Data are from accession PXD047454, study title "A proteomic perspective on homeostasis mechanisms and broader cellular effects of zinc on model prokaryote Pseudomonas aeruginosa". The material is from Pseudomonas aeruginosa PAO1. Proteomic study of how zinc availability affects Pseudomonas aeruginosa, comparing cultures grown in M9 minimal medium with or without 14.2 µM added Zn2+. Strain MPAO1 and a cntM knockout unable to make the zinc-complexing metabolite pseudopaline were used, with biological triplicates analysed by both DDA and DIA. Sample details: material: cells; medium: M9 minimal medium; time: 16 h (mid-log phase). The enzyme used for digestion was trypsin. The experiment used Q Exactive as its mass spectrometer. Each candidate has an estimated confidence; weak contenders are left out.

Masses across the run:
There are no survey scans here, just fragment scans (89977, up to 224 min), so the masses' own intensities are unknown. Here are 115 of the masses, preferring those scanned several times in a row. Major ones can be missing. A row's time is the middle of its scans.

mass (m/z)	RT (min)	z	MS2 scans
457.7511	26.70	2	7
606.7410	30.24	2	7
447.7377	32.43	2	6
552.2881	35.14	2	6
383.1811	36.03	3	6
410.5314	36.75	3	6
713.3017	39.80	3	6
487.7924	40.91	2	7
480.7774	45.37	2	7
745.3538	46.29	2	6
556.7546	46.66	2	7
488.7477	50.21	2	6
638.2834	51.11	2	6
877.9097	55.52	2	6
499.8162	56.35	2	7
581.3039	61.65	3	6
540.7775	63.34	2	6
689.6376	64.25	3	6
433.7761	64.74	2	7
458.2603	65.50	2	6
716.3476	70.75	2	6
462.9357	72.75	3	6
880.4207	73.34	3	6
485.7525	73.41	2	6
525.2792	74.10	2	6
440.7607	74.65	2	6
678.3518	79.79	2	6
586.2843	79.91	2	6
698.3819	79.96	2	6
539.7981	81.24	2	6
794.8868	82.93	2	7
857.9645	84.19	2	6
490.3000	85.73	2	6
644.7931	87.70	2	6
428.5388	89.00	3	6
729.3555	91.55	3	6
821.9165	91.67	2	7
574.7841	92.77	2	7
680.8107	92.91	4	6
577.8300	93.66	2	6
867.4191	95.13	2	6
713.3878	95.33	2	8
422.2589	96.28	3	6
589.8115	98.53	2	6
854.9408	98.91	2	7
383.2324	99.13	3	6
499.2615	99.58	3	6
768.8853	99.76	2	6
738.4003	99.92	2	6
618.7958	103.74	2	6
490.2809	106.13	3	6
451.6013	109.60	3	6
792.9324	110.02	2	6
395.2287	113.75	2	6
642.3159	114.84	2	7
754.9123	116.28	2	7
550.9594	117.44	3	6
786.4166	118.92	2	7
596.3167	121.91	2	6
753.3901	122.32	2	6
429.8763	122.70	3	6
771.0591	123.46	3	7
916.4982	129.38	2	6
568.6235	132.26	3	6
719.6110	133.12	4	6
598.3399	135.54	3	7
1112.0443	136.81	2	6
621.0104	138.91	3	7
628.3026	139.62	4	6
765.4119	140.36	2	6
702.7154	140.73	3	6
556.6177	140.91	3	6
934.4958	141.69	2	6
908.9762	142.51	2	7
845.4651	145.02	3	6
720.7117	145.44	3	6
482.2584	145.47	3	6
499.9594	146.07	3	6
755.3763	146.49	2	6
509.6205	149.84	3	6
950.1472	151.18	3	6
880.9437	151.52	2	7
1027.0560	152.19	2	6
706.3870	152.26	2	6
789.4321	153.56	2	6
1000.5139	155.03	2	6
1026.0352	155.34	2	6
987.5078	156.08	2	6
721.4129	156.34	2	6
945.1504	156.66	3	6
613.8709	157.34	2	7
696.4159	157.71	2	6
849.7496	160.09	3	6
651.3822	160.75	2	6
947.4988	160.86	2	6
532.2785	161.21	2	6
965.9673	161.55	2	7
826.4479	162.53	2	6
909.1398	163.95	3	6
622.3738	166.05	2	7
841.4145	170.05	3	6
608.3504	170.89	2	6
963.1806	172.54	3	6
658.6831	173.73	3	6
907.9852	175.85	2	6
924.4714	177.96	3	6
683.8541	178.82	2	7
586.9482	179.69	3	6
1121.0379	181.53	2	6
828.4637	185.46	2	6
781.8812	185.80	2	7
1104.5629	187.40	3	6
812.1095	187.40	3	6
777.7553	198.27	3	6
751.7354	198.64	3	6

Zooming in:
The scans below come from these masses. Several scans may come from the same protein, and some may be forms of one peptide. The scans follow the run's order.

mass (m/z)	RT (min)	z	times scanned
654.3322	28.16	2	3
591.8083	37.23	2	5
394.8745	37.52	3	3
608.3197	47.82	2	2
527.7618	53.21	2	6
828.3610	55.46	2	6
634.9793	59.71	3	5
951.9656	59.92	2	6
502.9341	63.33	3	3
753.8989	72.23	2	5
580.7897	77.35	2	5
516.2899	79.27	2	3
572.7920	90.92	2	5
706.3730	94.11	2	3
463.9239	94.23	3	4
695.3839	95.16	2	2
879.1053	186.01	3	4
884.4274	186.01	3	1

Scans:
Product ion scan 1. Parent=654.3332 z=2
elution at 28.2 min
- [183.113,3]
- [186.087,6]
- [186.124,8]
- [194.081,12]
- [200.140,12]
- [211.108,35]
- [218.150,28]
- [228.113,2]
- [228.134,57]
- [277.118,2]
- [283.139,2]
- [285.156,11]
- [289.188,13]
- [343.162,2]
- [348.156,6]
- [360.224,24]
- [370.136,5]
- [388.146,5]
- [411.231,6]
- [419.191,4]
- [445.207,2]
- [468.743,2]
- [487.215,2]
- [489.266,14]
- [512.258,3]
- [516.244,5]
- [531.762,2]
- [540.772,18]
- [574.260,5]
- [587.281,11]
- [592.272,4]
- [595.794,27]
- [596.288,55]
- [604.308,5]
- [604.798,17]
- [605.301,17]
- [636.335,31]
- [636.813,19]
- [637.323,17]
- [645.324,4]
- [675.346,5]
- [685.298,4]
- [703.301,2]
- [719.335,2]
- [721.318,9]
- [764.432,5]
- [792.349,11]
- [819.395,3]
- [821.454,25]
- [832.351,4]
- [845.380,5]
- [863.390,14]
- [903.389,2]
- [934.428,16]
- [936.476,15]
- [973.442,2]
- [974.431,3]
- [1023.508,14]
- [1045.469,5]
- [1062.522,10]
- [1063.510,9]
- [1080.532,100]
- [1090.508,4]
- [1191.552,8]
Best candidate: VQGSDGKFEAAAK (almost certain)
Protein: B-type flagellin (fliC, P72151)
Fragment annotation:
- [183.113,3] ?
- [186.087,6] internal QG
- [186.124,8] internal GK
- [194.081,12] ?
- [200.140,12] a_2
- [211.108,35] b_2-NH3
- [218.150,28] y_2
- [228.113,2] ?
- [228.134,57] b_2
- [277.118,2] internal FE
- [283.139,2] ?
- [285.156,11] b_3
- [289.188,13] y_3
- [343.162,2] internal EAAA
- [348.156,6] internal FEA
- [360.224,24] y_4
- [370.136,5] ?
- [388.146,5] internal QGSD
- [411.231,6] y_8++
- [419.191,4] internal FEAA
- [445.207,2] ?
- [468.743,2] y_9++
- [487.215,2] b_5
- [489.266,14] y_5
- [512.258,3] y_10++
- [516.244,5] ?
- [531.762,2] y_11-H2O++
- [540.772,18] y_11++
- [574.260,5] ?
- [587.281,11] ?
- [592.272,4] ?
- [595.794,27] y_12-H2O++
- [596.288,55] y_12-NH3++
- [604.308,5] ?
- [604.798,17] y_12++
- [605.301,17] y_12++ isotope
- [636.335,31] y_6
- [636.813,19] ?
- [637.323,17] ?
- [645.324,4] precursor-H2O++
- [675.346,5] ?
- [685.298,4] ?
- [703.301,2] ?
- [719.335,2] ?
- [721.318,9] ?
- [764.432,5] y_7
- [792.349,11] ?
- [819.395,3] b_8
- [821.454,25] y_8
- [832.351,4] ?
- [845.380,5] ?
- [863.390,14] ?
- [903.389,2] ?
- [934.428,16] ?
- [936.476,15] y_9
- [973.442,2] ?
- [974.431,3] ?
- [1023.508,14] y_10
- [1045.469,5] ?
- [1062.522,10] y_11-H2O
- [1063.510,9] y_11-NH3
- [1080.532,100] y_11
- [1090.508,4] b_11
- [1191.552,8] y_12-NH3

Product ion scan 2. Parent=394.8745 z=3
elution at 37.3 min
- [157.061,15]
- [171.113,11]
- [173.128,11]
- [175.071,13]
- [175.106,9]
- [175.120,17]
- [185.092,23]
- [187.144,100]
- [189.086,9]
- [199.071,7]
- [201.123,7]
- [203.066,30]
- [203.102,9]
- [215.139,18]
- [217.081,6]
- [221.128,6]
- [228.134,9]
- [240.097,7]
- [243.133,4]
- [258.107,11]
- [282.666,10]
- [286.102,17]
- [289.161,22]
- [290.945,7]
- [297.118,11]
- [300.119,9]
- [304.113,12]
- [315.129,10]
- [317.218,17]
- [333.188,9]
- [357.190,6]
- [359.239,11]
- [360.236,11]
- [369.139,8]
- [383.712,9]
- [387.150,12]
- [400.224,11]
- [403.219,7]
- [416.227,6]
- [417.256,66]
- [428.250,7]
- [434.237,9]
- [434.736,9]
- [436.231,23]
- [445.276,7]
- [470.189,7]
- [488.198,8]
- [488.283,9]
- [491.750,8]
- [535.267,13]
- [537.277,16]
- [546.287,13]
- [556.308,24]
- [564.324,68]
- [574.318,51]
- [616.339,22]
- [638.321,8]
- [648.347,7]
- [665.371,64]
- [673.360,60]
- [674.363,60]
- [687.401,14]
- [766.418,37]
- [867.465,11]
Best candidate: ISDTTTFGGRK (almost certain)
Protein: B-type flagellin (fliC, P72151)
Fragment annotation:
- [157.061,15] ?
- [171.113,11] ?
- [173.128,11] a_2
- [175.071,13] ?
- [175.106,9] ?
- [175.120,17] ?
- [185.092,23] ?
- [187.144,100] ?
- [189.086,9] ?
- [199.071,7] ?
- [201.123,7] b_2
- [203.066,30] ?
- [203.102,9] ?
- [215.139,18] ?
- [217.081,6] ?
- [221.128,6] ?
- [228.134,9] ?
- [240.097,7] ?
- [243.133,4] ?
- [258.107,11] ?
- [282.666,10] y_5++
- [286.102,17] internal SDT-H2O
- [289.161,22] ?
- [290.945,7] ?
- [297.118,11] ?
- [300.119,9] ?
- [304.113,12] internal SDT
- [315.129,10] ?
- [317.218,17] ?
- [333.188,9] y_6++
- [357.190,6] ?
- [359.239,11] ?
- [360.236,11] y_3
- [369.139,8] ?
- [383.712,9] y_7++
- [387.150,12] ?
- [400.224,11] ?
- [403.219,7] ?
- [416.227,6] ?
- [417.256,66] y_4
- [428.250,7] ?
- [434.237,9] y_8++
- [434.736,9] y_8++ isotope
- [436.231,23] ?
- [445.276,7] ?
- [470.189,7] ?
- [488.198,8] ?
- [488.283,9] ?
- [491.750,8] y_9++
- [535.267,13] y_10++
- [537.277,16] ?
- [546.287,13] ?
- [556.308,24] ?
- [564.324,68] y_5
- [574.318,51] ?
- [616.339,22] ?
- [638.321,8] ?
- [648.347,7] y_6-NH3
- [665.371,64] y_6
- [673.360,60] ?
- [674.363,60] ?
- [687.401,14] ?
- [766.418,37] y_7
- [867.465,11] y_8
Likely also present: LGGAEIAR, 2+, precursor 393.73. Ions: 171.113 b_2, 175.120 y_1, 228.134 b_3, 359.239 y_3, 488.283 y_4, 616.339 y_6, 673.360 y_7

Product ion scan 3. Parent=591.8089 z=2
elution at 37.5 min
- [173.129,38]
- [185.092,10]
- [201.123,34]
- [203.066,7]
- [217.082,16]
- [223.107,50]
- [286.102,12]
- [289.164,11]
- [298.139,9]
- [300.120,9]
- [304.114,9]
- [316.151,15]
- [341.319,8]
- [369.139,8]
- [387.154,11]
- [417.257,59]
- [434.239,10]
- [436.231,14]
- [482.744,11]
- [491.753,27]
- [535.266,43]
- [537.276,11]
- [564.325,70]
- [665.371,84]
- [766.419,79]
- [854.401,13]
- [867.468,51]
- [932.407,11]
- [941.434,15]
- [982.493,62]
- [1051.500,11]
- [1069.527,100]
The same neutral mass as scan 2, at another charge and at about the same time. The peaks in common include that scan's y_4, y_5, y_6, y_7, y_8, y_8++, y_9++ and y_10++.
Best candidate: ISDTTTFGGRK (almost certain)
Protein: B-type flagellin (fliC, P72151)
Fragment annotation:
- [173.129,38] a_2
- [185.092,10] ?
- [201.123,34] b_2
- [203.066,7] internal SD
- [217.082,16] internal DT
- [223.107,50] ?
- [286.102,12] internal SDT-H2O
- [289.164,11] ?
- [298.139,9] b_3-H2O
- [300.120,9] ?
- [304.114,9] internal SDT
- [316.151,15] b_3
- [341.319,8] ?
- [369.139,8] ?
- [387.154,11] ?
- [417.257,59] y_4
- [434.239,10] y_8++
- [436.231,14] ?
- [482.744,11] y_9-H2O++
- [491.753,27] y_9++
- [535.266,43] y_10++
- [537.276,11] ?
- [564.325,70] y_5
- [665.371,84] y_6
- [766.419,79] y_7
- [854.401,13] ?
- [867.468,51] y_8
- [932.407,11] ?
- [941.434,15] ?
- [982.493,62] y_9
- [1051.500,11] ?
- [1069.527,100] y_10

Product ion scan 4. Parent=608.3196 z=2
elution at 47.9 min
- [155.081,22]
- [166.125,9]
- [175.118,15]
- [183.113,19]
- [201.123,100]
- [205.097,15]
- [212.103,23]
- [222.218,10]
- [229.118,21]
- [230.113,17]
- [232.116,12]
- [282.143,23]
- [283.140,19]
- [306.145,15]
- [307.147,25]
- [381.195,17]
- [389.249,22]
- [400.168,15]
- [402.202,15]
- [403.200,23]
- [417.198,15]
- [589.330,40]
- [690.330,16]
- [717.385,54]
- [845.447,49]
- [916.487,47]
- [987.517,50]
Best candidate: EVAAQQAELTR (almost certain)
Protein: B-type flagellin (fliC, P72151)
Fragment annotation:
- [155.081,22] ?
- [166.125,9] ?
- [175.118,15] y_1
- [183.113,19] ?
- [201.123,100] a_2
- [205.097,15] ?
- [212.103,23] ?
- [222.218,10] ?
- [229.118,21] b_2
- [230.113,17] ?
- [232.116,12] ?
- [282.143,23] b_3-H2O
- [283.140,19] ?
- [306.145,15] ?
- [307.147,25] ?
- [381.195,17] ?
- [389.249,22] y_3
- [400.168,15] ?
- [402.202,15] ?
- [403.200,23] ?
- [417.198,15] ?
- [589.330,40] y_5
- [690.330,16] ?
- [717.385,54] y_6
- [845.447,49] y_7
- [916.487,47] y_8
- [987.517,50] y_9

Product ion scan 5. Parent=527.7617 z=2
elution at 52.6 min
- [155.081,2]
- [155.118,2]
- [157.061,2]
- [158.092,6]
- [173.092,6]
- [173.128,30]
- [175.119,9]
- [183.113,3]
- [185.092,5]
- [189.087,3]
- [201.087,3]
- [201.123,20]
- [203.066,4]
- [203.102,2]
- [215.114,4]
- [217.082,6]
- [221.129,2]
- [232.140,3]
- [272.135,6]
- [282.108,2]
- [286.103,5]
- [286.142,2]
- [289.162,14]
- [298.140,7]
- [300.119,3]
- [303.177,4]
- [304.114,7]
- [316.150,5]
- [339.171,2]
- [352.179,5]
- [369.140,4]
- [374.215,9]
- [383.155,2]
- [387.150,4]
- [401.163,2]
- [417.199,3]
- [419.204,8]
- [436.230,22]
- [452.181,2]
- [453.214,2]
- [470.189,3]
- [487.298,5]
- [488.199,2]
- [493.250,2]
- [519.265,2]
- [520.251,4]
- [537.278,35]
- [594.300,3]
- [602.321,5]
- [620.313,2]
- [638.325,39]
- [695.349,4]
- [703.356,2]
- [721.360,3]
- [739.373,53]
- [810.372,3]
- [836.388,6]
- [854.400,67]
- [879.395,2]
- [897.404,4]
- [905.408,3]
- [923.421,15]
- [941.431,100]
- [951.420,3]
Compared with scan 2, the neutral mass is about 128.09 Da lighter. The peaks in common include that scan's b_2. Moved by the same mass: that scan's y_3 to 232.140 (y_2 here), y_4 to 289.162 (y_3 here), y_5 to 436.230 (y_4 here), y_6 to 537.278 (y_5 here), y_7 to 638.325 (y_6 here).
Best candidate: ISDTTTFGGR (almost certain)
Protein: B-type flagellin (fliC, P72151)
Fragment annotation:
- [155.081,2] ?
- [155.118,2] ?
- [157.061,2] ?
- [158.092,6] y_1-NH3
- [173.092,6] ?
- [173.128,30] a_2
- [175.119,9] y_1
- [183.113,3] b_2-H2O
- [185.092,5] internal TT-H2O
- [189.087,3] internal DT-CO
- [201.087,3] ?
- [201.123,20] b_2
- [203.066,4] internal SD
- [203.102,2] internal TT
- [215.114,4] y_2-NH3
- [217.082,6] internal DT
- [221.129,2] ?
- [232.140,3] y_2
- [272.135,6] y_3-NH3
- [282.108,2] ?
- [286.103,5] internal SDT-H2O
- [286.142,2] ?
- [289.162,14] y_3
- [298.140,7] b_3-H2O
- [300.119,3] ?
- [303.177,4] ?
- [304.114,7] internal SDT
- [316.150,5] b_3
- [339.171,2] ?
- [352.179,5] ?
- [369.140,4] ?
- [374.215,9] ?
- [383.155,2] ?
- [387.150,4] ?
- [401.163,2] ?
- [417.199,3] b_4
- [419.204,8] y_4-NH3
- [436.230,22] y_4
- [452.181,2] ?
- [453.214,2] ?
- [470.189,3] ?
- [487.298,5] ?
- [488.199,2] ?
- [493.250,2] ?
- [519.265,2] y_5-H2O
- [520.251,4] y_5-NH3
- [537.278,35] y_5
- [594.300,3] ?
- [602.321,5] ?
- [620.313,2] y_6-H2O
- [638.325,39] y_6
- [695.349,4] ?
- [703.356,2] ?
- [721.360,3] y_7-H2O
- [739.373,53] y_7
- [810.372,3] ?
- [836.388,6] y_8-H2O
- [854.400,67] y_8
- [879.395,2] ?
- [897.404,4] ?
- [905.408,3] ?
- [923.421,15] y_9-H2O
- [941.431,100] y_9
- [951.420,3] ?
Likely also present: AELSHANEQDLAAGR, 3+, precursor 527.93. Ions: 201.087 b_2, 303.177 y_3, 374.215 y_4, 487.298 y_5, 602.321 y_6

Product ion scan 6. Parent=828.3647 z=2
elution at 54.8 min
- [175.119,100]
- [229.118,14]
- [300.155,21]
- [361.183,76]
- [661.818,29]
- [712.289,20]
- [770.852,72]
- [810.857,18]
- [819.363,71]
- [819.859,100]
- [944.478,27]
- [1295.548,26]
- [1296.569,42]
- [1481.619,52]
Best candidate: DLALQSANGSNSDADR + a sodium ion in place of a proton (+21.982 Da) (site open) (about even)
Protein: B-type flagellin (fliC, P72151), if the peptide is right
Fragment annotation:
- [175.119,100] y_1
- [229.118,14] b_2
- [300.155,21] b_3
- [361.183,76] y_3
- [661.818,29] ?
- [712.289,20] ?
- [770.852,72] y_15++
- [810.857,18] ?
- [819.363,71] precursor-H2O++
- [819.859,100] precursor-NH3++
- [944.478,27] ?
- [1295.548,26] b_13
- [1296.569,42] ?
- [1481.619,52] b_15

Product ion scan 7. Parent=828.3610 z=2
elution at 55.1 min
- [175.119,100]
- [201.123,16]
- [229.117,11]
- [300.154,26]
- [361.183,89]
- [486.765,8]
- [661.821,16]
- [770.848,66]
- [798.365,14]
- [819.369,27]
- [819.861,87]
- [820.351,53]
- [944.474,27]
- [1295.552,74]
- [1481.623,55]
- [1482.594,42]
Best candidate: no confident match

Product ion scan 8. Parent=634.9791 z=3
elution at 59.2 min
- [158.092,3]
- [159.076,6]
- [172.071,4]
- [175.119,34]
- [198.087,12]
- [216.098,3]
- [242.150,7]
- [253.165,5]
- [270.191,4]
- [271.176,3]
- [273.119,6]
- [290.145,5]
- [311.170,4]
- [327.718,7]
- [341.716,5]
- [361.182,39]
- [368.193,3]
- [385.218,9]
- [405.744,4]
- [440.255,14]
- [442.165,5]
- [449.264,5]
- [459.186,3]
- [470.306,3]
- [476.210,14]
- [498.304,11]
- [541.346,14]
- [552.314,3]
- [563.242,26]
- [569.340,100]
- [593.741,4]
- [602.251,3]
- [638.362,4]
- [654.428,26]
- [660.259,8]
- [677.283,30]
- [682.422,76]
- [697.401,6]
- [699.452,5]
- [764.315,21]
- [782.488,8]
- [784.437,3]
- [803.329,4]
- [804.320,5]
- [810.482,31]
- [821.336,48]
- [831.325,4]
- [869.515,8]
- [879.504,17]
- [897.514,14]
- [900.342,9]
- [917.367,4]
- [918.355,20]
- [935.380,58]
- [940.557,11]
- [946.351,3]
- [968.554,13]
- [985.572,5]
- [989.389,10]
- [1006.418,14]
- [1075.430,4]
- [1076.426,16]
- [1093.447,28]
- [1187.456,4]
Best candidate: IRDLALQSANGSNSDADR (almost certain)
Protein: B-type flagellin (fliC, P72151)
Fragment annotation:
- [158.092,3] y_1-NH3
- [159.076,6] internal SA
- [172.071,4] internal NG
- [175.119,34] y_1
- [198.087,12] internal QS-H2O
- [216.098,3] internal QS
- [242.150,7] internal LQ
- [253.165,5] b_2-NH3
- [270.191,4] b_2
- [271.176,3] ?
- [273.119,6] y_2-NH3
- [290.145,5] y_2
- [311.170,4] ?
- [327.718,7] ?
- [341.716,5] b_6++
- [361.182,39] y_3
- [368.193,3] b_3-NH3
- [385.218,9] b_3
- [405.744,4] b_7++
- [440.255,14] b_8-H2O++
- [442.165,5] ?
- [449.264,5] b_8++
- [459.186,3] y_4-NH3
- [470.306,3] a_4
- [476.210,14] y_4
- [498.304,11] b_4
- [541.346,14] a_5
- [552.314,3] b_5-NH3
- [563.242,26] y_5
- [569.340,100] b_5
- [593.741,4] ?
- [602.251,3] y_12-H2O++
- [638.362,4] ?
- [654.428,26] a_6
- [660.259,8] y_6-NH3
- [677.283,30] y_6
- [682.422,76] b_6
- [697.401,6] ?
- [699.452,5] ?
- [764.315,21] y_7
- [782.488,8] a_7
- [784.437,3] ?
- [803.329,4] y_8-H2O
- [804.320,5] ?
- [810.482,31] b_7
- [821.336,48] y_8
- [831.325,4] ?
- [869.515,8] a_8
- [879.504,17] b_8-H2O
- [897.514,14] b_8
- [900.342,9] ?
- [917.367,4] y_9-H2O
- [918.355,20] y_9-NH3
- [935.380,58] y_9
- [940.557,11] a_9
- [946.351,3] ?
- [968.554,13] b_9
- [985.572,5] ?
- [989.389,10] y_10-NH3
- [1006.418,14] y_10
- [1075.430,4] y_11-H2O
- [1076.426,16] y_11-NH3
- [1093.447,28] y_11
- [1187.456,4] ?

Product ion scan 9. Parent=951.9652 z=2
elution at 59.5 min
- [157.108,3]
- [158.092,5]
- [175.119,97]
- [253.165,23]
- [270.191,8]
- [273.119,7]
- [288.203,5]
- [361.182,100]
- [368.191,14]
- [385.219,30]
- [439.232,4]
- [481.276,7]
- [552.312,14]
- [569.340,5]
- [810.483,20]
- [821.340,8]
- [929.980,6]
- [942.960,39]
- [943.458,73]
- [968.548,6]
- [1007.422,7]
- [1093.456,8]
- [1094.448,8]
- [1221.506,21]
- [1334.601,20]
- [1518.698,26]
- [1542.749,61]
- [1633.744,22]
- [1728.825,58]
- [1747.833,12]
Same neutral mass as scan 8, in a different charge state and at about the same time. The peaks in common include that scan's b_3, b_5, b_7, b_9, y_1, y_3, y_8 and y_11.
Best candidate: IRDLALQSANGSNSDADR (almost certain)
Protein: B-type flagellin (fliC, P72151)
Fragment annotation:
- [157.108,3] y_1-H2O
- [158.092,5] y_1-NH3
- [175.119,97] y_1
- [253.165,23] b_2-NH3
- [270.191,8] b_2
- [273.119,7] y_2-NH3
- [288.203,5] ?
- [361.182,100] y_3
- [368.191,14] b_3-NH3
- [385.219,30] b_3
- [439.232,4] ?
- [481.276,7] b_4-NH3
- [552.312,14] b_5-NH3
- [569.340,5] b_5
- [810.483,20] b_7
- [821.340,8] y_8
- [929.980,6] ?
- [942.960,39] precursor-H2O++
- [943.458,73] precursor-NH3++
- [968.548,6] b_9
- [1007.422,7] ?
- [1093.456,8] y_11
- [1094.448,8] ?
- [1221.506,21] y_12
- [1334.601,20] y_13
- [1518.698,26] y_15
- [1542.749,61] b_15
- [1633.744,22] y_16
- [1728.825,58] b_17
- [1747.833,12] ?

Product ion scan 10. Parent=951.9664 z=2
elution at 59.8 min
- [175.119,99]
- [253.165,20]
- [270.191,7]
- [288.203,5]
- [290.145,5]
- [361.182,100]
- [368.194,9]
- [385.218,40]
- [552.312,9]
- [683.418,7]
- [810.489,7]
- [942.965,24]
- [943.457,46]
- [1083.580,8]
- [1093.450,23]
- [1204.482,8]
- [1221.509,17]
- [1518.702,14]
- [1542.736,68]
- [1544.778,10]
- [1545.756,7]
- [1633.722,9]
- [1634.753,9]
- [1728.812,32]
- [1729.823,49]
The same precursor as scan 9 and at about the same time. Recurring here: that scan's b_15, b_17, y_1, y_3, y_11, y_12, y_15 and y_16.
Best candidate: IRDLALQSANGSNSDADR (highly likely)
Protein: B-type flagellin (fliC, P72151)
Fragment annotation:
- [175.119,99] y_1
- [253.165,20] b_2-NH3
- [270.191,7] b_2
- [288.203,5] ?
- [290.145,5] y_2
- [361.182,100] y_3
- [368.194,9] b_3-NH3
- [385.218,40] b_3
- [552.312,9] b_5-NH3
- [683.418,7] ?
- [810.489,7] b_7
- [942.965,24] precursor-H2O++
- [943.457,46] precursor-NH3++
- [1083.580,8] ?
- [1093.450,23] y_11
- [1204.482,8] y_12-NH3
- [1221.509,17] y_12
- [1518.702,14] y_15
- [1542.736,68] b_15
- [1544.778,10] ?
- [1545.756,7] ?
- [1633.722,9] y_16
- [1634.753,9] ?
- [1728.812,32] b_17
- [1729.823,49] b_17 isotope

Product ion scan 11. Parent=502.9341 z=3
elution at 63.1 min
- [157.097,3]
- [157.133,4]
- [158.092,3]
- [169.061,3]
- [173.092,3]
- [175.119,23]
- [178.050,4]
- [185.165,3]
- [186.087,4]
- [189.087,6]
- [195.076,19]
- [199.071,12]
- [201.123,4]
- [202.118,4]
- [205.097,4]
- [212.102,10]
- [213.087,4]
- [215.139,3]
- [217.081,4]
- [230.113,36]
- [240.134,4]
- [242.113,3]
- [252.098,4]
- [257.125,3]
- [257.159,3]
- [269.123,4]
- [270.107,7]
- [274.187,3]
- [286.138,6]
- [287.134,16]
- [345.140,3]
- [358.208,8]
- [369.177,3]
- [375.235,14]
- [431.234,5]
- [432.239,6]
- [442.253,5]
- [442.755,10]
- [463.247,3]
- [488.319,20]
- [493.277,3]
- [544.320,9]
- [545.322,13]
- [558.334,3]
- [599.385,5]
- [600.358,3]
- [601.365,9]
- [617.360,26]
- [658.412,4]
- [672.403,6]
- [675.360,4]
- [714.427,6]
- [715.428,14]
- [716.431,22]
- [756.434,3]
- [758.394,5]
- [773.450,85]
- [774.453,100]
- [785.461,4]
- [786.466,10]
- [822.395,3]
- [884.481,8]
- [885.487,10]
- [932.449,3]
Best candidate: FGAQTGTATAGQVAVK (highly likely)
Protein: B-type flagellin (fliC, P72151)
Fragment annotation:
- [157.097,3] ?
- [157.133,4] ?
- [158.092,3] ?
- [169.061,3] ?
- [173.092,3] ?
- [175.119,23] ?
- [178.050,4] ?
- [185.165,3] ?
- [186.087,4] ?
- [189.087,6] ?
- [195.076,19] ?
- [199.071,12] ?
- [201.123,4] ?
- [202.118,4] ?
- [205.097,4] b_2
- [212.102,10] ?
- [213.087,4] ?
- [215.139,3] ?
- [217.081,4] ?
- [230.113,36] ?
- [240.134,4] ?
- [242.113,3] ?
- [252.098,4] ?
- [257.125,3] ?
- [257.159,3] ?
- [269.123,4] ?
- [270.107,7] ?
- [274.187,3] ?
- [286.138,6] ?
- [287.134,16] ?
- [345.140,3] ?
- [358.208,8] ?
- [369.177,3] ?
- [375.235,14] ?
- [431.234,5] ?
- [432.239,6] ?
- [442.253,5] ?
- [442.755,10] ?
- [463.247,3] ?
- [488.319,20] ?
- [493.277,3] y_11-NH3++
- [544.320,9] ?
- [545.322,13] ?
- [558.334,3] ?
- [599.385,5] ?
- [600.358,3] ?
- [601.365,9] y_6
- [617.360,26] ?
- [658.412,4] ?
- [672.403,6] y_7
- [675.360,4] ?
- [714.427,6] ?
- [715.428,14] ?
- [716.431,22] ?
- [756.434,3] y_8-NH3
- [758.394,5] ?
- [773.450,85] y_8
- [774.453,100] ?
- [785.461,4] ?
- [786.466,10] ?
- [822.395,3] ?
- [884.481,8] ?
- [885.487,10] ?
- [932.449,3] ?
Likely also present: TQGVEITVR, 2+, precursor 501.78. Ions: 175.119 y_1, 230.113 b_2, 274.187 y_2, 287.134 b_3, 375.235 y_3, 488.319 y_4, 617.360 y_5, 716.431 y_6

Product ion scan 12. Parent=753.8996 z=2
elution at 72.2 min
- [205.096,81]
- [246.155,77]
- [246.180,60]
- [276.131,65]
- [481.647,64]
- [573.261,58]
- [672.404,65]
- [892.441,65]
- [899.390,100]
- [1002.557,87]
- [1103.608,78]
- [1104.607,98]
Best candidate: FGAQTGTATAGQVAVK (highly likely)
Protein: B-type flagellin (fliC, P72151)
Fragment annotation:
- [205.096,81] b_2
- [246.155,77] ?
- [246.180,60] y_2
- [276.131,65] b_3
- [481.647,64] ?
- [573.261,58] ?
- [672.404,65] y_7
- [892.441,65] ?
- [899.390,100] ?
- [1002.557,87] y_11
- [1103.608,78] y_12
- [1104.607,98] y_12 isotope

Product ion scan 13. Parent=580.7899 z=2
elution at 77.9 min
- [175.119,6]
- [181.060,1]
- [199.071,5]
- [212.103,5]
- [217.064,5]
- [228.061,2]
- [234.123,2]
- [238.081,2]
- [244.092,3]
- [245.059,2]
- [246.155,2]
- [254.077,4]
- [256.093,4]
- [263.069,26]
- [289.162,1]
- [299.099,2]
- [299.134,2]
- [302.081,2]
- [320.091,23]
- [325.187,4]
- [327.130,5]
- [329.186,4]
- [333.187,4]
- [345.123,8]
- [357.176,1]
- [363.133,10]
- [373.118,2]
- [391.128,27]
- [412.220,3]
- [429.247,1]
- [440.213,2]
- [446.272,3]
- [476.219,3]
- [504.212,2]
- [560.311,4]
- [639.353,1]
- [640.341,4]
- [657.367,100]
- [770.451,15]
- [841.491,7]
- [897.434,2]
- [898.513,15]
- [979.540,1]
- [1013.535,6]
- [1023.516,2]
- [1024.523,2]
Best candidate: M(ox)DGAIPNLSAR (almost certain)
Protein: B-type flagellin (fliC, P72151)
Fragment annotation:
- [175.119,6] y_1
- [181.060,1] ?
- [199.071,5] b_2-CH4SO
- [212.103,5] internal PN
- [217.064,5] ?
- [228.061,2] ?
- [234.123,2] ?
- [238.081,2] ?
- [244.092,3] internal DGA
- [245.059,2] b_2-H2O
- [246.155,2] y_2
- [254.077,4] ?
- [256.093,4] b_3-CH4SO
- [263.069,26] b_2
- [289.162,1] ?
- [299.099,2] ?
- [299.134,2] ?
- [302.081,2] b_3-H2O
- [320.091,23] b_3
- [325.187,4] internal IPN
- [327.130,5] b_4-CH4SO
- [329.186,4] y_6++
- [333.187,4] y_3
- [345.123,8] ?
- [357.176,1] internal DGAI
- [363.133,10] a_4
- [373.118,2] b_4-H2O
- [391.128,27] b_4
- [412.220,3] internal PNLS
- [429.247,1] y_4-NH3
- [440.213,2] b_5-CH4SO
- [446.272,3] y_4
- [476.219,3] a_5
- [504.212,2] b_5
- [560.311,4] y_5
- [639.353,1] y_6-H2O
- [640.341,4] y_6-NH3
- [657.367,100] y_6
- [770.451,15] y_7
- [841.491,7] y_8
- [897.434,2] ?
- [898.513,15] y_9
- [979.540,1] ?
- [1013.535,6] y_10
- [1023.516,2] ?
- [1024.523,2] ?

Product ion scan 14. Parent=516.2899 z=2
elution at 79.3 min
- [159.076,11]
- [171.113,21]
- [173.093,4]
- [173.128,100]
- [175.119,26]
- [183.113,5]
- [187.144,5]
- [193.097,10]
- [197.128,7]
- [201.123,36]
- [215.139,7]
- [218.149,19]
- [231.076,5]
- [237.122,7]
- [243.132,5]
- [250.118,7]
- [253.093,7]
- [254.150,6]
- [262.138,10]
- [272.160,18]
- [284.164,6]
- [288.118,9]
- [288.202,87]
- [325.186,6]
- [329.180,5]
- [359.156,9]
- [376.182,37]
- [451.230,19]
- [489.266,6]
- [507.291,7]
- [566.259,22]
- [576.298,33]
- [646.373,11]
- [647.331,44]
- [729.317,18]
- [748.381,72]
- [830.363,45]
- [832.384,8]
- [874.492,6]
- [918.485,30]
Best candidate: LGITASINDK (almost certain)
Protein: B-type flagellin (fliC, P72151)
Fragment annotation:
- [159.076,11] ?
- [171.113,21] b_2
- [173.093,4] ?
- [173.128,100] ?
- [175.119,26] ?
- [183.113,5] ?
- [187.144,5] ?
- [193.097,10] ?
- [197.128,7] ?
- [201.123,36] ?
- [215.139,7] ?
- [218.149,19] ?
- [231.076,5] ?
- [237.122,7] ?
- [243.132,5] ?
- [250.118,7] ?
- [253.093,7] ?
- [254.150,6] internal GIT-H2O
- [262.138,10] y_2
- [272.160,18] internal GIT
- [284.164,6] ?
- [288.118,9] ?
- [288.202,87] ?
- [325.186,6] ?
- [329.180,5] ?
- [359.156,9] y_3-NH3
- [376.182,37] y_3
- [451.230,19] y_9-NH3++
- [489.266,6] y_4
- [507.291,7] ?
- [566.259,22] ?
- [576.298,33] y_5
- [646.373,11] ?
- [647.331,44] y_6
- [729.317,18] ?
- [748.381,72] y_7
- [830.363,45] ?
- [832.384,8] ?
- [874.492,6] ?
- [918.485,30] y_9

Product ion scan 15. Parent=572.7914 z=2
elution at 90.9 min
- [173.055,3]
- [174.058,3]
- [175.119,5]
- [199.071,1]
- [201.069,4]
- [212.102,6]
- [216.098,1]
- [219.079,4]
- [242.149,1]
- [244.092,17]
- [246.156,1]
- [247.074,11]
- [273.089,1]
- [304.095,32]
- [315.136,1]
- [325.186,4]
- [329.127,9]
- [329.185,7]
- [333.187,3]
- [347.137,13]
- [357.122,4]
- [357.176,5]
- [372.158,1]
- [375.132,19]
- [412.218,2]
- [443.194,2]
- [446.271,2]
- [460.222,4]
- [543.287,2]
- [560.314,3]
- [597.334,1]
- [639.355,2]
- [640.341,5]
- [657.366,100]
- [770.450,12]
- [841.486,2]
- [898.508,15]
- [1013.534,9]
Compared with scan 13, the neutral mass is about 16.00 Da lighter. The peaks in common include that scan's y_4, y_5, y_6, y_6++, y_7, y_8, y_9 and y_10. Moved by the same mass: that scan's b_2 to 247.074, b_3 to 304.095, b_4 to 375.132.
Best candidate: MDGAIPNLSAR (almost certain)
Protein: B-type flagellin (fliC, P72151)
Fragment annotation:
- [173.055,3] internal DG
- [174.058,3] ?
- [175.119,5] y_1
- [199.071,1] ?
- [201.069,4] ?
- [212.102,6] internal PN
- [216.098,1] ?
- [219.079,4] a_2
- [242.149,1] internal GAI
- [244.092,17] internal DGA
- [246.156,1] y_2
- [247.074,11] b_2
- [273.089,1] ?
- [304.095,32] b_3
- [315.136,1] ?
- [325.186,4] internal IPN
- [329.127,9] ?
- [329.185,7] y_6++
- [333.187,3] y_3
- [347.137,13] a_4
- [357.122,4] b_4-H2O
- [357.176,5] internal DGAI
- [372.158,1] ?
- [375.132,19] b_4
- [412.218,2] internal PNLS
- [443.194,2] ?
- [446.271,2] y_4
- [460.222,4] ?
- [543.287,2] y_5-NH3
- [560.314,3] y_5
- [597.334,1] ?
- [639.355,2] y_6-H2O
- [640.341,5] y_6-NH3
- [657.366,100] y_6
- [770.450,12] y_7
- [841.486,2] y_8
- [898.508,15] y_9
- [1013.534,9] y_10

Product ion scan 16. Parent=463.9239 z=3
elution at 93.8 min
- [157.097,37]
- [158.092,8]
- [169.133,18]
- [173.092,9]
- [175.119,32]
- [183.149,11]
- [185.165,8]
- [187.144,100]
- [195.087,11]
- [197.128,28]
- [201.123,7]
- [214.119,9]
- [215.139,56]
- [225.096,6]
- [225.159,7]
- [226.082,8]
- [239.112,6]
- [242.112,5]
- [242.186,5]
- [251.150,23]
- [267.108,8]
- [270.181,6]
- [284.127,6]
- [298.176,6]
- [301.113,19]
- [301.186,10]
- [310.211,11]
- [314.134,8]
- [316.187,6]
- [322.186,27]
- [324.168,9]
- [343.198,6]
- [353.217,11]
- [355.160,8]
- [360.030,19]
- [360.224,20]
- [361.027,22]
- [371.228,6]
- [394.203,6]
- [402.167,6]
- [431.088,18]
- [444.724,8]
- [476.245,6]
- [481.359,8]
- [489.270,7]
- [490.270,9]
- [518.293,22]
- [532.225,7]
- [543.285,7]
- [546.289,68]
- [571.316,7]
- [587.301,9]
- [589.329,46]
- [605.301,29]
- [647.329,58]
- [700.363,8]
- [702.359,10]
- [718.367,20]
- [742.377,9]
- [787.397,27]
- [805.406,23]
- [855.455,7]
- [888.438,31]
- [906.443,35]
Best candidate: GVLTITSATGENVK (almost certain)
Protein: B-type flagellin (fliC, P72151)
Fragment annotation:
- [157.097,37] b_2
- [158.092,8] ?
- [169.133,18] ?
- [173.092,9] ?
- [175.119,32] ?
- [183.149,11] ?
- [185.165,8] ?
- [187.144,100] ?
- [195.087,11] ?
- [197.128,28] ?
- [201.123,7] ?
- [214.119,9] ?
- [215.139,56] ?
- [225.096,6] ?
- [225.159,7] ?
- [226.082,8] ?
- [239.112,6] ?
- [242.112,5] ?
- [242.186,5] a_3
- [251.150,23] ?
- [267.108,8] ?
- [270.181,6] b_3
- [284.127,6] ?
- [298.176,6] internal TIT-H2O
- [301.113,19] internal GEN
- [301.186,10] ?
- [310.211,11] ?
- [314.134,8] ?
- [316.187,6] internal TIT
- [322.186,27] ?
- [324.168,9] y_6++
- [343.198,6] y_3-NH3
- [353.217,11] b_4-H2O
- [355.160,8] ?
- [360.030,19] ?
- [360.224,20] y_3
- [361.027,22] ?
- [371.228,6] b_4
- [394.203,6] y_8-H2O++
- [402.167,6] ?
- [431.088,18] ?
- [444.724,8] y_9-H2O++
- [476.245,6] ?
- [481.359,8] ?
- [489.270,7] y_4
- [490.270,9] ?
- [518.293,22] ?
- [532.225,7] ?
- [543.285,7] ?
- [546.289,68] y_5
- [571.316,7] ?
- [587.301,9] ?
- [589.329,46] ?
- [605.301,29] ?
- [647.329,58] y_6
- [700.363,8] y_7-H2O
- [702.359,10] ?
- [718.367,20] y_7
- [742.377,9] ?
- [787.397,27] y_8-H2O
- [805.406,23] y_8
- [855.455,7] ?
- [888.438,31] y_9-H2O
- [906.443,35] y_9

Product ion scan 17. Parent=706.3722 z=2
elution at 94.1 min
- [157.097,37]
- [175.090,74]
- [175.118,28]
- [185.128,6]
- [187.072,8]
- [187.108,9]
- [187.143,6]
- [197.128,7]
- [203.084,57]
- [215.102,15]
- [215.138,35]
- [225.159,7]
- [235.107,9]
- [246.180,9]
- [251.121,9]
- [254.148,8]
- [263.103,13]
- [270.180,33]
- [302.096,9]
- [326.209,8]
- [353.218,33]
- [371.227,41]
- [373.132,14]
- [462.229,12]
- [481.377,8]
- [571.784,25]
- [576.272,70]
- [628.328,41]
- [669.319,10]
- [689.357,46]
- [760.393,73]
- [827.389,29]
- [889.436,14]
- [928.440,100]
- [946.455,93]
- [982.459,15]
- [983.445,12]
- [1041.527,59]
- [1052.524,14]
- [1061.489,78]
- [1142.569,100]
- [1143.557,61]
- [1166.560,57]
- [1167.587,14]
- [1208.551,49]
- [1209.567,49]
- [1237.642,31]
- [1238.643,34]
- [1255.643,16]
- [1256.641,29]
Against scan 16, the neutral mass is about 21.98 Da heavier. Shared peaks include scan 16's b_2, b_3 and b_4. Shifted by that mass: that scan's y_6 to 669.319, y_8 to 827.389, y_9 to 928.440.
Best candidate: GVLTITSATGENVK with a sodium ion in place of a proton (+21.982 Da) (unlocalised) (highly likely)
Protein: B-type flagellin (fliC, P72151)
Fragment annotation:
- [157.097,37] b_2
- [175.090,74] ?
- [175.118,28] ?
- [185.128,6] ?
- [187.072,8] ?
- [187.108,9] ?
- [187.143,6] internal LT-CO
- [197.128,7] internal LT-H2O
- [203.084,57] ?
- [215.102,15] ?
- [215.138,35] internal LT
- [225.159,7] ?
- [235.107,9] ?
- [246.180,9] y_2
- [251.121,9] ?
- [254.148,8] ?
- [263.103,13] ?
- [270.180,33] b_3
- [302.096,9] ?
- [326.209,8] ?
- [353.218,33] b_4-H2O
- [371.227,41] b_4
- [373.132,14] ?
- [462.229,12] ?
- [481.377,8] ?
- [571.784,25] y_11++
- [576.272,70] ?
- [628.328,41] y_12++
- [669.319,10] y_6
- [689.357,46] ?
- [760.393,73] ?
- [827.389,29] y_8
- [889.436,14] ?
- [928.440,100] y_9
- [946.455,93] ?
- [982.459,15] ?
- [983.445,12] ?
- [1041.527,59] y_10
- [1052.524,14] b_11
- [1061.489,78] ?
- [1142.569,100] y_11
- [1143.557,61] ?
- [1166.560,57] b_12
- [1167.587,14] ?
- [1208.551,49] ?
- [1209.567,49] ?
- [1237.642,31] y_12-H2O
- [1238.643,34] y_12-NH3
- [1255.643,16] y_12
- [1256.641,29] ?

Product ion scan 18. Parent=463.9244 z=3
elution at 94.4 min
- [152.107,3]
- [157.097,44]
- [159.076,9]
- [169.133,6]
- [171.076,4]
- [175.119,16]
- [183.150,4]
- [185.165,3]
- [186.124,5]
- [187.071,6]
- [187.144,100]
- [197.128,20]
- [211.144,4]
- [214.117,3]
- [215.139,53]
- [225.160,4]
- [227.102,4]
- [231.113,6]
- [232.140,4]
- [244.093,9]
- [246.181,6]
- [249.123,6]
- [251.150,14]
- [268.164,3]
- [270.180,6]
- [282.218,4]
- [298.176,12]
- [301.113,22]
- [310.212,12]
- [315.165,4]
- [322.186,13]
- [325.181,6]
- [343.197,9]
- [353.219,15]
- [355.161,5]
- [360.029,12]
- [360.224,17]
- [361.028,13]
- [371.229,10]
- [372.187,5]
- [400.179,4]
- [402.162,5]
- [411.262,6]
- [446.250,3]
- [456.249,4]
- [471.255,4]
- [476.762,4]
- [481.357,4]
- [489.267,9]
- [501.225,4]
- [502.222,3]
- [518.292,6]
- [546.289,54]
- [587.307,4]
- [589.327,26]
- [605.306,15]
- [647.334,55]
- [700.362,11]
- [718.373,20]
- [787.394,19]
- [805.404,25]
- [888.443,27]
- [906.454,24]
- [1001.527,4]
The same precursor as scan 16. The peaks in common include that scan's b_4, y_3, y_4, y_5, y_6, y_7, y_8 and y_9.
Best candidate: GVLTITSATGENVK (almost certain)
Protein: B-type flagellin (fliC, P72151)
Fragment annotation:
- [152.107,3] ?
- [157.097,44] b_2
- [159.076,9] internal SA
- [169.133,6] ?
- [171.076,4] ?
- [175.119,16] ?
- [183.150,4] ?
- [185.165,3] ?
- [186.124,5] internal NV-CO
- [187.071,6] internal GE
- [187.144,100] internal LT-CO
- [197.128,20] internal LT-H2O
- [211.144,4] ?
- [214.117,3] internal NV
- [215.139,53] internal LT
- [225.160,4] ?
- [227.102,4] ?
- [231.113,6] ?
- [232.140,4] ?
- [244.093,9] internal EN
- [246.181,6] y_2
- [249.123,6] ?
- [251.150,14] ?
- [268.164,3] ?
- [270.180,6] b_3
- [282.218,4] ?
- [298.176,12] ?
- [301.113,22] internal GEN
- [310.212,12] ?
- [315.165,4] y_6-H2O++
- [322.186,13] ?
- [325.181,6] ?
- [343.197,9] y_3-NH3
- [353.219,15] b_4-H2O
- [355.161,5] ?
- [360.029,12] ?
- [360.224,17] y_3
- [361.028,13] ?
- [371.229,10] b_4
- [372.187,5] ?
- [400.179,4] internal GENV
- [402.162,5] internal TGEN
- [411.262,6] ?
- [446.250,3] ?
- [456.249,4] ?
- [471.255,4] y_4-H2O
- [476.762,4] ?
- [481.357,4] ?
- [489.267,9] y_4
- [501.225,4] ?
- [502.222,3] ?
- [518.292,6] ?
- [546.289,54] y_5
- [587.307,4] ?
- [589.327,26] ?
- [605.306,15] ?
- [647.334,55] y_6
- [700.362,11] y_7-H2O
- [718.373,20] y_7
- [787.394,19] y_8-H2O
- [805.404,25] y_8
- [888.443,27] y_9-H2O
- [906.454,24] y_9
- [1001.527,4] y_10-H2O

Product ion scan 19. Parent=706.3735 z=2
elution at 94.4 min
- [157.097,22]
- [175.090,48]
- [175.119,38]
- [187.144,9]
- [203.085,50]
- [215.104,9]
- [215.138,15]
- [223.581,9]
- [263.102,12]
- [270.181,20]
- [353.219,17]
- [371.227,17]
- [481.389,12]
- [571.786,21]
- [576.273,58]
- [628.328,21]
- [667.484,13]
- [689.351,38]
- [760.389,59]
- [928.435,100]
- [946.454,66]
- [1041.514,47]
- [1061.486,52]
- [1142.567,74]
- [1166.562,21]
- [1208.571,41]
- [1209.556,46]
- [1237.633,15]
Best candidate: GVLTITSATGENVK with a sodium ion in place of a proton (+21.982 Da) (unlocalised) (about even)
Protein: B-type flagellin (fliC, P72151), if the peptide is right
Fragment annotation:
- [157.097,22] b_2
- [175.090,48] ?
- [175.119,38] ?
- [187.144,9] ?
- [203.085,50] ?
- [215.104,9] ?
- [215.138,15] ?
- [223.581,9] ?
- [263.102,12] ?
- [270.181,20] b_3
- [353.219,17] b_4-H2O
- [371.227,17] b_4
- [481.389,12] ?
- [571.786,21] y_11++
- [576.273,58] ?
- [628.328,21] y_12++
- [667.484,13] ?
- [689.351,38] ?
- [760.389,59] ?
- [928.435,100] y_9
- [946.454,66] ?
- [1041.514,47] y_10
- [1061.486,52] ?
- [1142.567,74] y_11
- [1166.562,21] b_12
- [1208.571,41] ?
- [1209.556,46] ?
- [1237.633,15] y_12-H2O

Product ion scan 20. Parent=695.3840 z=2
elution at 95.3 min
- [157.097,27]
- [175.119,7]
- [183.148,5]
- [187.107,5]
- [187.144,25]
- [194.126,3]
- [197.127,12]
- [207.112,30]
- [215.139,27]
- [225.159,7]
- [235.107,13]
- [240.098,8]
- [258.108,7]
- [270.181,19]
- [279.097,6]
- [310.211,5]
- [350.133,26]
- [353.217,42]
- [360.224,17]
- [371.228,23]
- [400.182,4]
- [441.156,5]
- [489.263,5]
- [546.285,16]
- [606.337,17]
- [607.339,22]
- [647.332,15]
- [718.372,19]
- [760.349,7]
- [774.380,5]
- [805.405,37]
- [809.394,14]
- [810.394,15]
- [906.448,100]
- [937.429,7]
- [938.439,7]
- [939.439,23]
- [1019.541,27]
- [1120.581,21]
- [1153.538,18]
The same neutral mass as scan 18, in a different charge state. Shared peaks include that scan's b_4, y_3, y_4, y_5, y_6, y_7, y_8 and y_9.
Best candidate: GVLTITSATGENVK (almost certain)
Protein: B-type flagellin (fliC, P72151)
Fragment annotation:
- [157.097,27] b_2
- [175.119,7] ?
- [183.148,5] ?
- [187.107,5] ?
- [187.144,25] internal LT-CO
- [194.126,3] ?
- [197.127,12] internal LT-H2O
- [207.112,30] ?
- [215.139,27] internal LT
- [225.159,7] ?
- [235.107,13] ?
- [240.098,8] ?
- [258.108,7] ?
- [270.181,19] b_3
- [279.097,6] ?
- [310.211,5] ?
- [350.133,26] ?
- [353.217,42] b_4-H2O
- [360.224,17] y_3
- [371.228,23] b_4
- [400.182,4] internal GENV
- [441.156,5] ?
- [489.263,5] y_4
- [546.285,16] y_5
- [606.337,17] ?
- [607.339,22] ?
- [647.332,15] y_6
- [718.372,19] y_7
- [760.349,7] ?
- [774.380,5] ?
- [805.405,37] y_8
- [809.394,14] ?
- [810.394,15] ?
- [906.448,100] y_9
- [937.429,7] ?
- [938.439,7] ?
- [939.439,23] ?
- [1019.541,27] y_10
- [1120.581,21] y_11
- [1153.538,18] ?

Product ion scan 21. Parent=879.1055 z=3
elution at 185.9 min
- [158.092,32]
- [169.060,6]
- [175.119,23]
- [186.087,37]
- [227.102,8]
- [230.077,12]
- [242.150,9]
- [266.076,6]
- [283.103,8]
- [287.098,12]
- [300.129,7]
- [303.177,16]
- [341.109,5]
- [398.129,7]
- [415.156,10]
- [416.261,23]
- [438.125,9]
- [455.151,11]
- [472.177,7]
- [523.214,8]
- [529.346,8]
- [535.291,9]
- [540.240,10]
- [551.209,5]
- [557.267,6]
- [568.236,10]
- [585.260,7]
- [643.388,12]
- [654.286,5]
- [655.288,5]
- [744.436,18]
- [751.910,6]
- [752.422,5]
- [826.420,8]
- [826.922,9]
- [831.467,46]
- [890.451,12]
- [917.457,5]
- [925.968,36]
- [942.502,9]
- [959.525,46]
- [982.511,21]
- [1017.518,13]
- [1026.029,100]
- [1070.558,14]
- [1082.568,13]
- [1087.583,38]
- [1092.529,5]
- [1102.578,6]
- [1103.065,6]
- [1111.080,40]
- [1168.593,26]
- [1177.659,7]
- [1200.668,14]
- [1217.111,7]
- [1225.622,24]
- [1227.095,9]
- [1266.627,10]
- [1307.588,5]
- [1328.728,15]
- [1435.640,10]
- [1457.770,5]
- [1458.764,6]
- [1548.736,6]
Best candidate: NANDGISLAQTAEGALQQSTNILQR + a sodium ion in place of a proton (+21.982 Da) (site open) (highly likely)
Protein: B-type flagellin (fliC, P72151)
Fragment annotation:
- [158.092,32] a_2
- [169.060,6] b_2-NH3
- [175.119,23] y_1
- [186.087,37] b_2
- [227.102,8] ?
- [230.077,12] internal ND
- [242.150,9] internal LQ
- [266.076,6] ?
- [283.103,8] b_3-NH3
- [287.098,12] internal NDG
- [300.129,7] b_3
- [303.177,16] y_2
- [341.109,5] ?
- [398.129,7] b_4-NH3
- [415.156,10] b_4
- [416.261,23] y_3
- [438.125,9] ?
- [455.151,11] b_5-NH3
- [472.177,7] b_5
- [523.214,8] ?
- [529.346,8] y_4
- [535.291,9] y_9-H2O++
- [540.240,10] ?
- [551.209,5] ?
- [557.267,6] a_6
- [568.236,10] b_6-NH3
- [585.260,7] b_6
- [643.388,12] y_5
- [654.286,5] b_7-H2O
- [655.288,5] ?
- [744.436,18] y_6
- [751.910,6] ?
- [752.422,5] ?
- [826.420,8] y_15++
- [826.922,9] y_15++ isotope
- [831.467,46] y_7
- [890.451,12] y_16++
- [917.457,5] y_17-NH3++
- [925.968,36] y_17++
- [942.502,9] y_8-NH3
- [959.525,46] y_8
- [982.511,21] y_18++
- [1017.518,13] y_19-NH3++
- [1026.029,100] y_19++
- [1070.558,14] y_9-NH3
- [1082.568,13] y_20++
- [1087.583,38] y_9
- [1092.529,5] ?
- [1102.578,6] ?
- [1103.065,6] ?
- [1111.080,40] y_21++
- [1168.593,26] y_22++
- [1177.659,7] ?
- [1200.668,14] y_10
- [1217.111,7] y_23-NH3++
- [1225.622,24] y_23++
- [1227.095,9] ?
- [1266.627,10] ?
- [1307.588,5] b_13
- [1328.728,15] y_12
- [1435.640,10] b_15
- [1457.770,5] ?
- [1458.764,6] ?
- [1548.736,6] b_16

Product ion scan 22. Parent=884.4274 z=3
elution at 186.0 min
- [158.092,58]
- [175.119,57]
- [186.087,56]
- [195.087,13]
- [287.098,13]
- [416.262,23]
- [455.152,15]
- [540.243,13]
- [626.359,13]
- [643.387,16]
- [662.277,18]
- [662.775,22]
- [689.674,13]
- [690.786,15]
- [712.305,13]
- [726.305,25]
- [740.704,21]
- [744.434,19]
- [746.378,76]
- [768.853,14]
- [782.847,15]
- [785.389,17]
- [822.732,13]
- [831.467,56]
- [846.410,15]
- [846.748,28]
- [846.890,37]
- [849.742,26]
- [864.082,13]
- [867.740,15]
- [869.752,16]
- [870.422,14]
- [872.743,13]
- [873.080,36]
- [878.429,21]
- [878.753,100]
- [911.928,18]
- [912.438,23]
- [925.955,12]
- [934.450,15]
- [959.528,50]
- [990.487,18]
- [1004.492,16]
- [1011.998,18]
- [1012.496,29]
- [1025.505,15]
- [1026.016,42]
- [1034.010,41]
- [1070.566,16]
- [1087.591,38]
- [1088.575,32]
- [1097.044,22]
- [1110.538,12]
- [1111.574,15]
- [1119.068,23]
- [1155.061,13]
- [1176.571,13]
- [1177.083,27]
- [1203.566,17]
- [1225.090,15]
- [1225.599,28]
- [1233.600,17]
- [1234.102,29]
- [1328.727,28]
Compared with scan 21, the neutral mass is about 15.97 Da heavier. The peaks in common include that scan's y_1, y_3, y_5, y_6, y_7, y_8, y_9 and y_12. Moved by the same mass, divided by the ion's charge: scan 21's y_18++ to 990.487, y_19++ to 1034.010, y_21++ to 1119.068, y_22++ to 1176.571, y_23++ to 1233.600.
Best candidate: NANDGISLAQTAEGALQQSTNILQR with a calcium ion in place of two protons (+37.947 Da); the site is not settled (highly likely)
Protein: B-type flagellin (fliC, P72151)
Fragment annotation:
- [158.092,58] a_2
- [175.119,57] y_1
- [186.087,56] b_2
- [195.087,13] ?
- [287.098,13] internal NDG
- [416.262,23] y_3
- [455.152,15] b_5-NH3
- [540.243,13] ?
- [626.359,13] y_5-NH3
- [643.387,16] y_5
- [662.277,18] ?
- [662.775,22] ?
- [689.674,13] ?
- [690.786,15] ?
- [712.305,13] ?
- [726.305,25] ?
- [740.704,21] ?
- [744.434,19] y_6
- [746.378,76] ?
- [768.853,14] ?
- [782.847,15] ?
- [785.389,17] ?
- [822.732,13] y_23+++
- [831.467,56] y_7
- [846.410,15] y_24+++
- [846.748,28] y_24+++ isotope
- [846.890,37] ?
- [849.742,26] ?
- [864.082,13] ?
- [867.740,15] ?
- [869.752,16] ?
- [870.422,14] ?
- [872.743,13] ?
- [873.080,36] ?
- [878.429,21] precursor-H2O+++
- [878.753,100] precursor-NH3+++
- [911.928,18] ?
- [912.438,23] ?
- [925.955,12] ?
- [934.450,15] ?
- [959.528,50] y_8
- [990.487,18] y_18++
- [1004.492,16] ?
- [1011.998,18] ?
- [1012.496,29] ?
- [1025.505,15] y_19-NH3++
- [1026.016,42] ?
- [1034.010,41] y_19++
- [1070.566,16] y_9-NH3
- [1087.591,38] y_9
- [1088.575,32] ?
- [1097.044,22] ?
- [1110.538,12] y_21-NH3++
- [1111.574,15] ?
- [1119.068,23] y_21++
- [1155.061,13] ?
- [1176.571,13] y_22++
- [1177.083,27] y_22++ isotope
- [1203.566,17] ?
- [1225.090,15] y_23-NH3++
- [1225.599,28] y_23-NH3++ isotope
- [1233.600,17] y_23++
- [1234.102,29] y_23++ isotope
- [1328.727,28] y_12

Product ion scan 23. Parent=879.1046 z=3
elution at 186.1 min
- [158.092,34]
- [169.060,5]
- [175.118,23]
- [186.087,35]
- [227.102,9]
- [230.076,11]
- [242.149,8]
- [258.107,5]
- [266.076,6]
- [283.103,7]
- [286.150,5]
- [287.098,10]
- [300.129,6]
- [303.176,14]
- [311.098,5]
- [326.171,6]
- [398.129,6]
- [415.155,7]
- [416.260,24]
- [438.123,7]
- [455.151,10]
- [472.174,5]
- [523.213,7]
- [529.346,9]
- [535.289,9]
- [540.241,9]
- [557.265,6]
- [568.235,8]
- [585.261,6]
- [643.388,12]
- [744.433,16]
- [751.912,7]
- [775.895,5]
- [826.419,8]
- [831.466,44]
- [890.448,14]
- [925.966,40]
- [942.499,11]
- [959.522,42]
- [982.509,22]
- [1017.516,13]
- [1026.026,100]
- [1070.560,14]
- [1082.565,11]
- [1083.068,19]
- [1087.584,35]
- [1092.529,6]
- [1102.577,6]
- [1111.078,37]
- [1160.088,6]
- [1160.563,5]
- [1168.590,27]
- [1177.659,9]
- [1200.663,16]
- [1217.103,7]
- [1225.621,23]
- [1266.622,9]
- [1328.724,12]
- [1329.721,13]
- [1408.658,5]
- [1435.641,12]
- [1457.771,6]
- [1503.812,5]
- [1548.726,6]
The same precursor as scan 21 and at about the same time. Shared peaks include that scan's y_16++, y_17++, y_18++, y_19++, y_20++, y_21++, y_22++ and y_23++.
Best candidate: NANDGISLAQTAEGALQQSTNILQR with a sodium ion in place of a proton (+21.982 Da); the site is not settled (highly likely)
Protein: B-type flagellin (fliC, P72151)
Fragment annotation:
- [158.092,34] a_2
- [169.060,5] b_2-NH3
- [175.118,23] y_1
- [186.087,35] b_2
- [227.102,9] ?
- [230.076,11] internal ND
- [242.149,8] internal LQ
- [258.107,5] ?
- [266.076,6] ?
- [283.103,7] b_3-NH3
- [286.150,5] y_2-NH3
- [287.098,10] internal NDG
- [300.129,6] b_3
- [303.176,14] y_2
- [311.098,5] ?
- [326.171,6] ?
- [398.129,6] b_4-NH3
- [415.155,7] b_4
- [416.260,24] y_3
- [438.123,7] ?
- [455.151,10] b_5-NH3
- [472.174,5] b_5
- [523.213,7] ?
- [529.346,9] y_4
- [535.289,9] y_9-H2O++
- [540.241,9] ?
- [557.265,6] a_6
- [568.235,8] b_6-NH3
- [585.261,6] b_6
- [643.388,12] y_5
- [744.433,16] y_6
- [751.912,7] ?
- [775.895,5] y_14++
- [826.419,8] y_15++
- [831.466,44] y_7
- [890.448,14] y_16++
- [925.966,40] y_17++
- [942.499,11] y_8-NH3
- [959.522,42] y_8
- [982.509,22] y_18++
- [1017.516,13] y_19-NH3++
- [1026.026,100] y_19++
- [1070.560,14] y_9-NH3
- [1082.565,11] y_20++
- [1083.068,19] y_20++ isotope
- [1087.584,35] y_9
- [1092.529,6] ?
- [1102.577,6] ?
- [1111.078,37] y_21++
- [1160.088,6] ?
- [1160.563,5] ?
- [1168.590,27] y_22++
- [1177.659,9] ?
- [1200.663,16] y_10
- [1217.103,7] y_23-NH3++
- [1225.621,23] y_23++
- [1266.622,9] ?
- [1328.724,12] y_12
- [1329.721,13] y_12 isotope
- [1408.658,5] ?
- [1435.641,12] b_15
- [1457.771,6] ?
- [1503.812,5] ?
- [1548.726,6] b_16

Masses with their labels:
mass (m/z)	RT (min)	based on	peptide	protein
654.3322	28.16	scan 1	VQGSDGKFEAAAK	fliC
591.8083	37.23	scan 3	ISDTTTFGGRK	fliC
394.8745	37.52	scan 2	ISDTTTFGGRK	fliC
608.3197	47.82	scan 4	EVAAQQAELTR	fliC
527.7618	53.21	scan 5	ISDTTTFGGR	fliC
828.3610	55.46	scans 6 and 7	DLALQSANGSNSDADR with a sodium ion in place of a proton (+21.982 Da) (unlocalised) (only a guess)	fliC, if the peptide is right
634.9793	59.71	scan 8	IRDLALQSANGSNSDADR	fliC
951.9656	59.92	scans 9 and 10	IRDLALQSANGSNSDADR	fliC
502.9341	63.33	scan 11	FGAQTGTATAGQVAVK	fliC
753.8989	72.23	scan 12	FGAQTGTATAGQVAVK	fliC
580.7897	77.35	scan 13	M(ox)DGAIPNLSAR	fliC
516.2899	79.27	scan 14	LGITASINDK	fliC
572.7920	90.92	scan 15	MDGAIPNLSAR	fliC
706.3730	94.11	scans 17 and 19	GVLTITSATGENVK with a sodium ion in place of a proton (+21.982 Da); the site is not settled	fliC
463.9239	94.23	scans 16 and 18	GVLTITSATGENVK	fliC
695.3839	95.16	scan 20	GVLTITSATGENVK	fliC
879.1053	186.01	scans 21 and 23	NANDGISLAQTAEGALQQSTNILQR and a sodium ion in place of a proton (+21.982 Da), position not fixed by the fragments	fliC
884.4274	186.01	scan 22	NANDGISLAQTAEGALQQSTNILQR, carrying a calcium ion in place of two protons (+37.947 Da) at an undetermined site	fliC

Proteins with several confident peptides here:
- Scans 1, 2, 3, 4, 5, 8, 9, 10, 11, 12, 13, 14, 15, 16, 17, 18, 20, 21, 22 and 23: 10 peptides of B-type flagellin (fliC, P72151). These scans cover residues 67-109, 115-136, 225-235 and 285-337 of its 488 residues. Scans 6 and 19 may belong here too.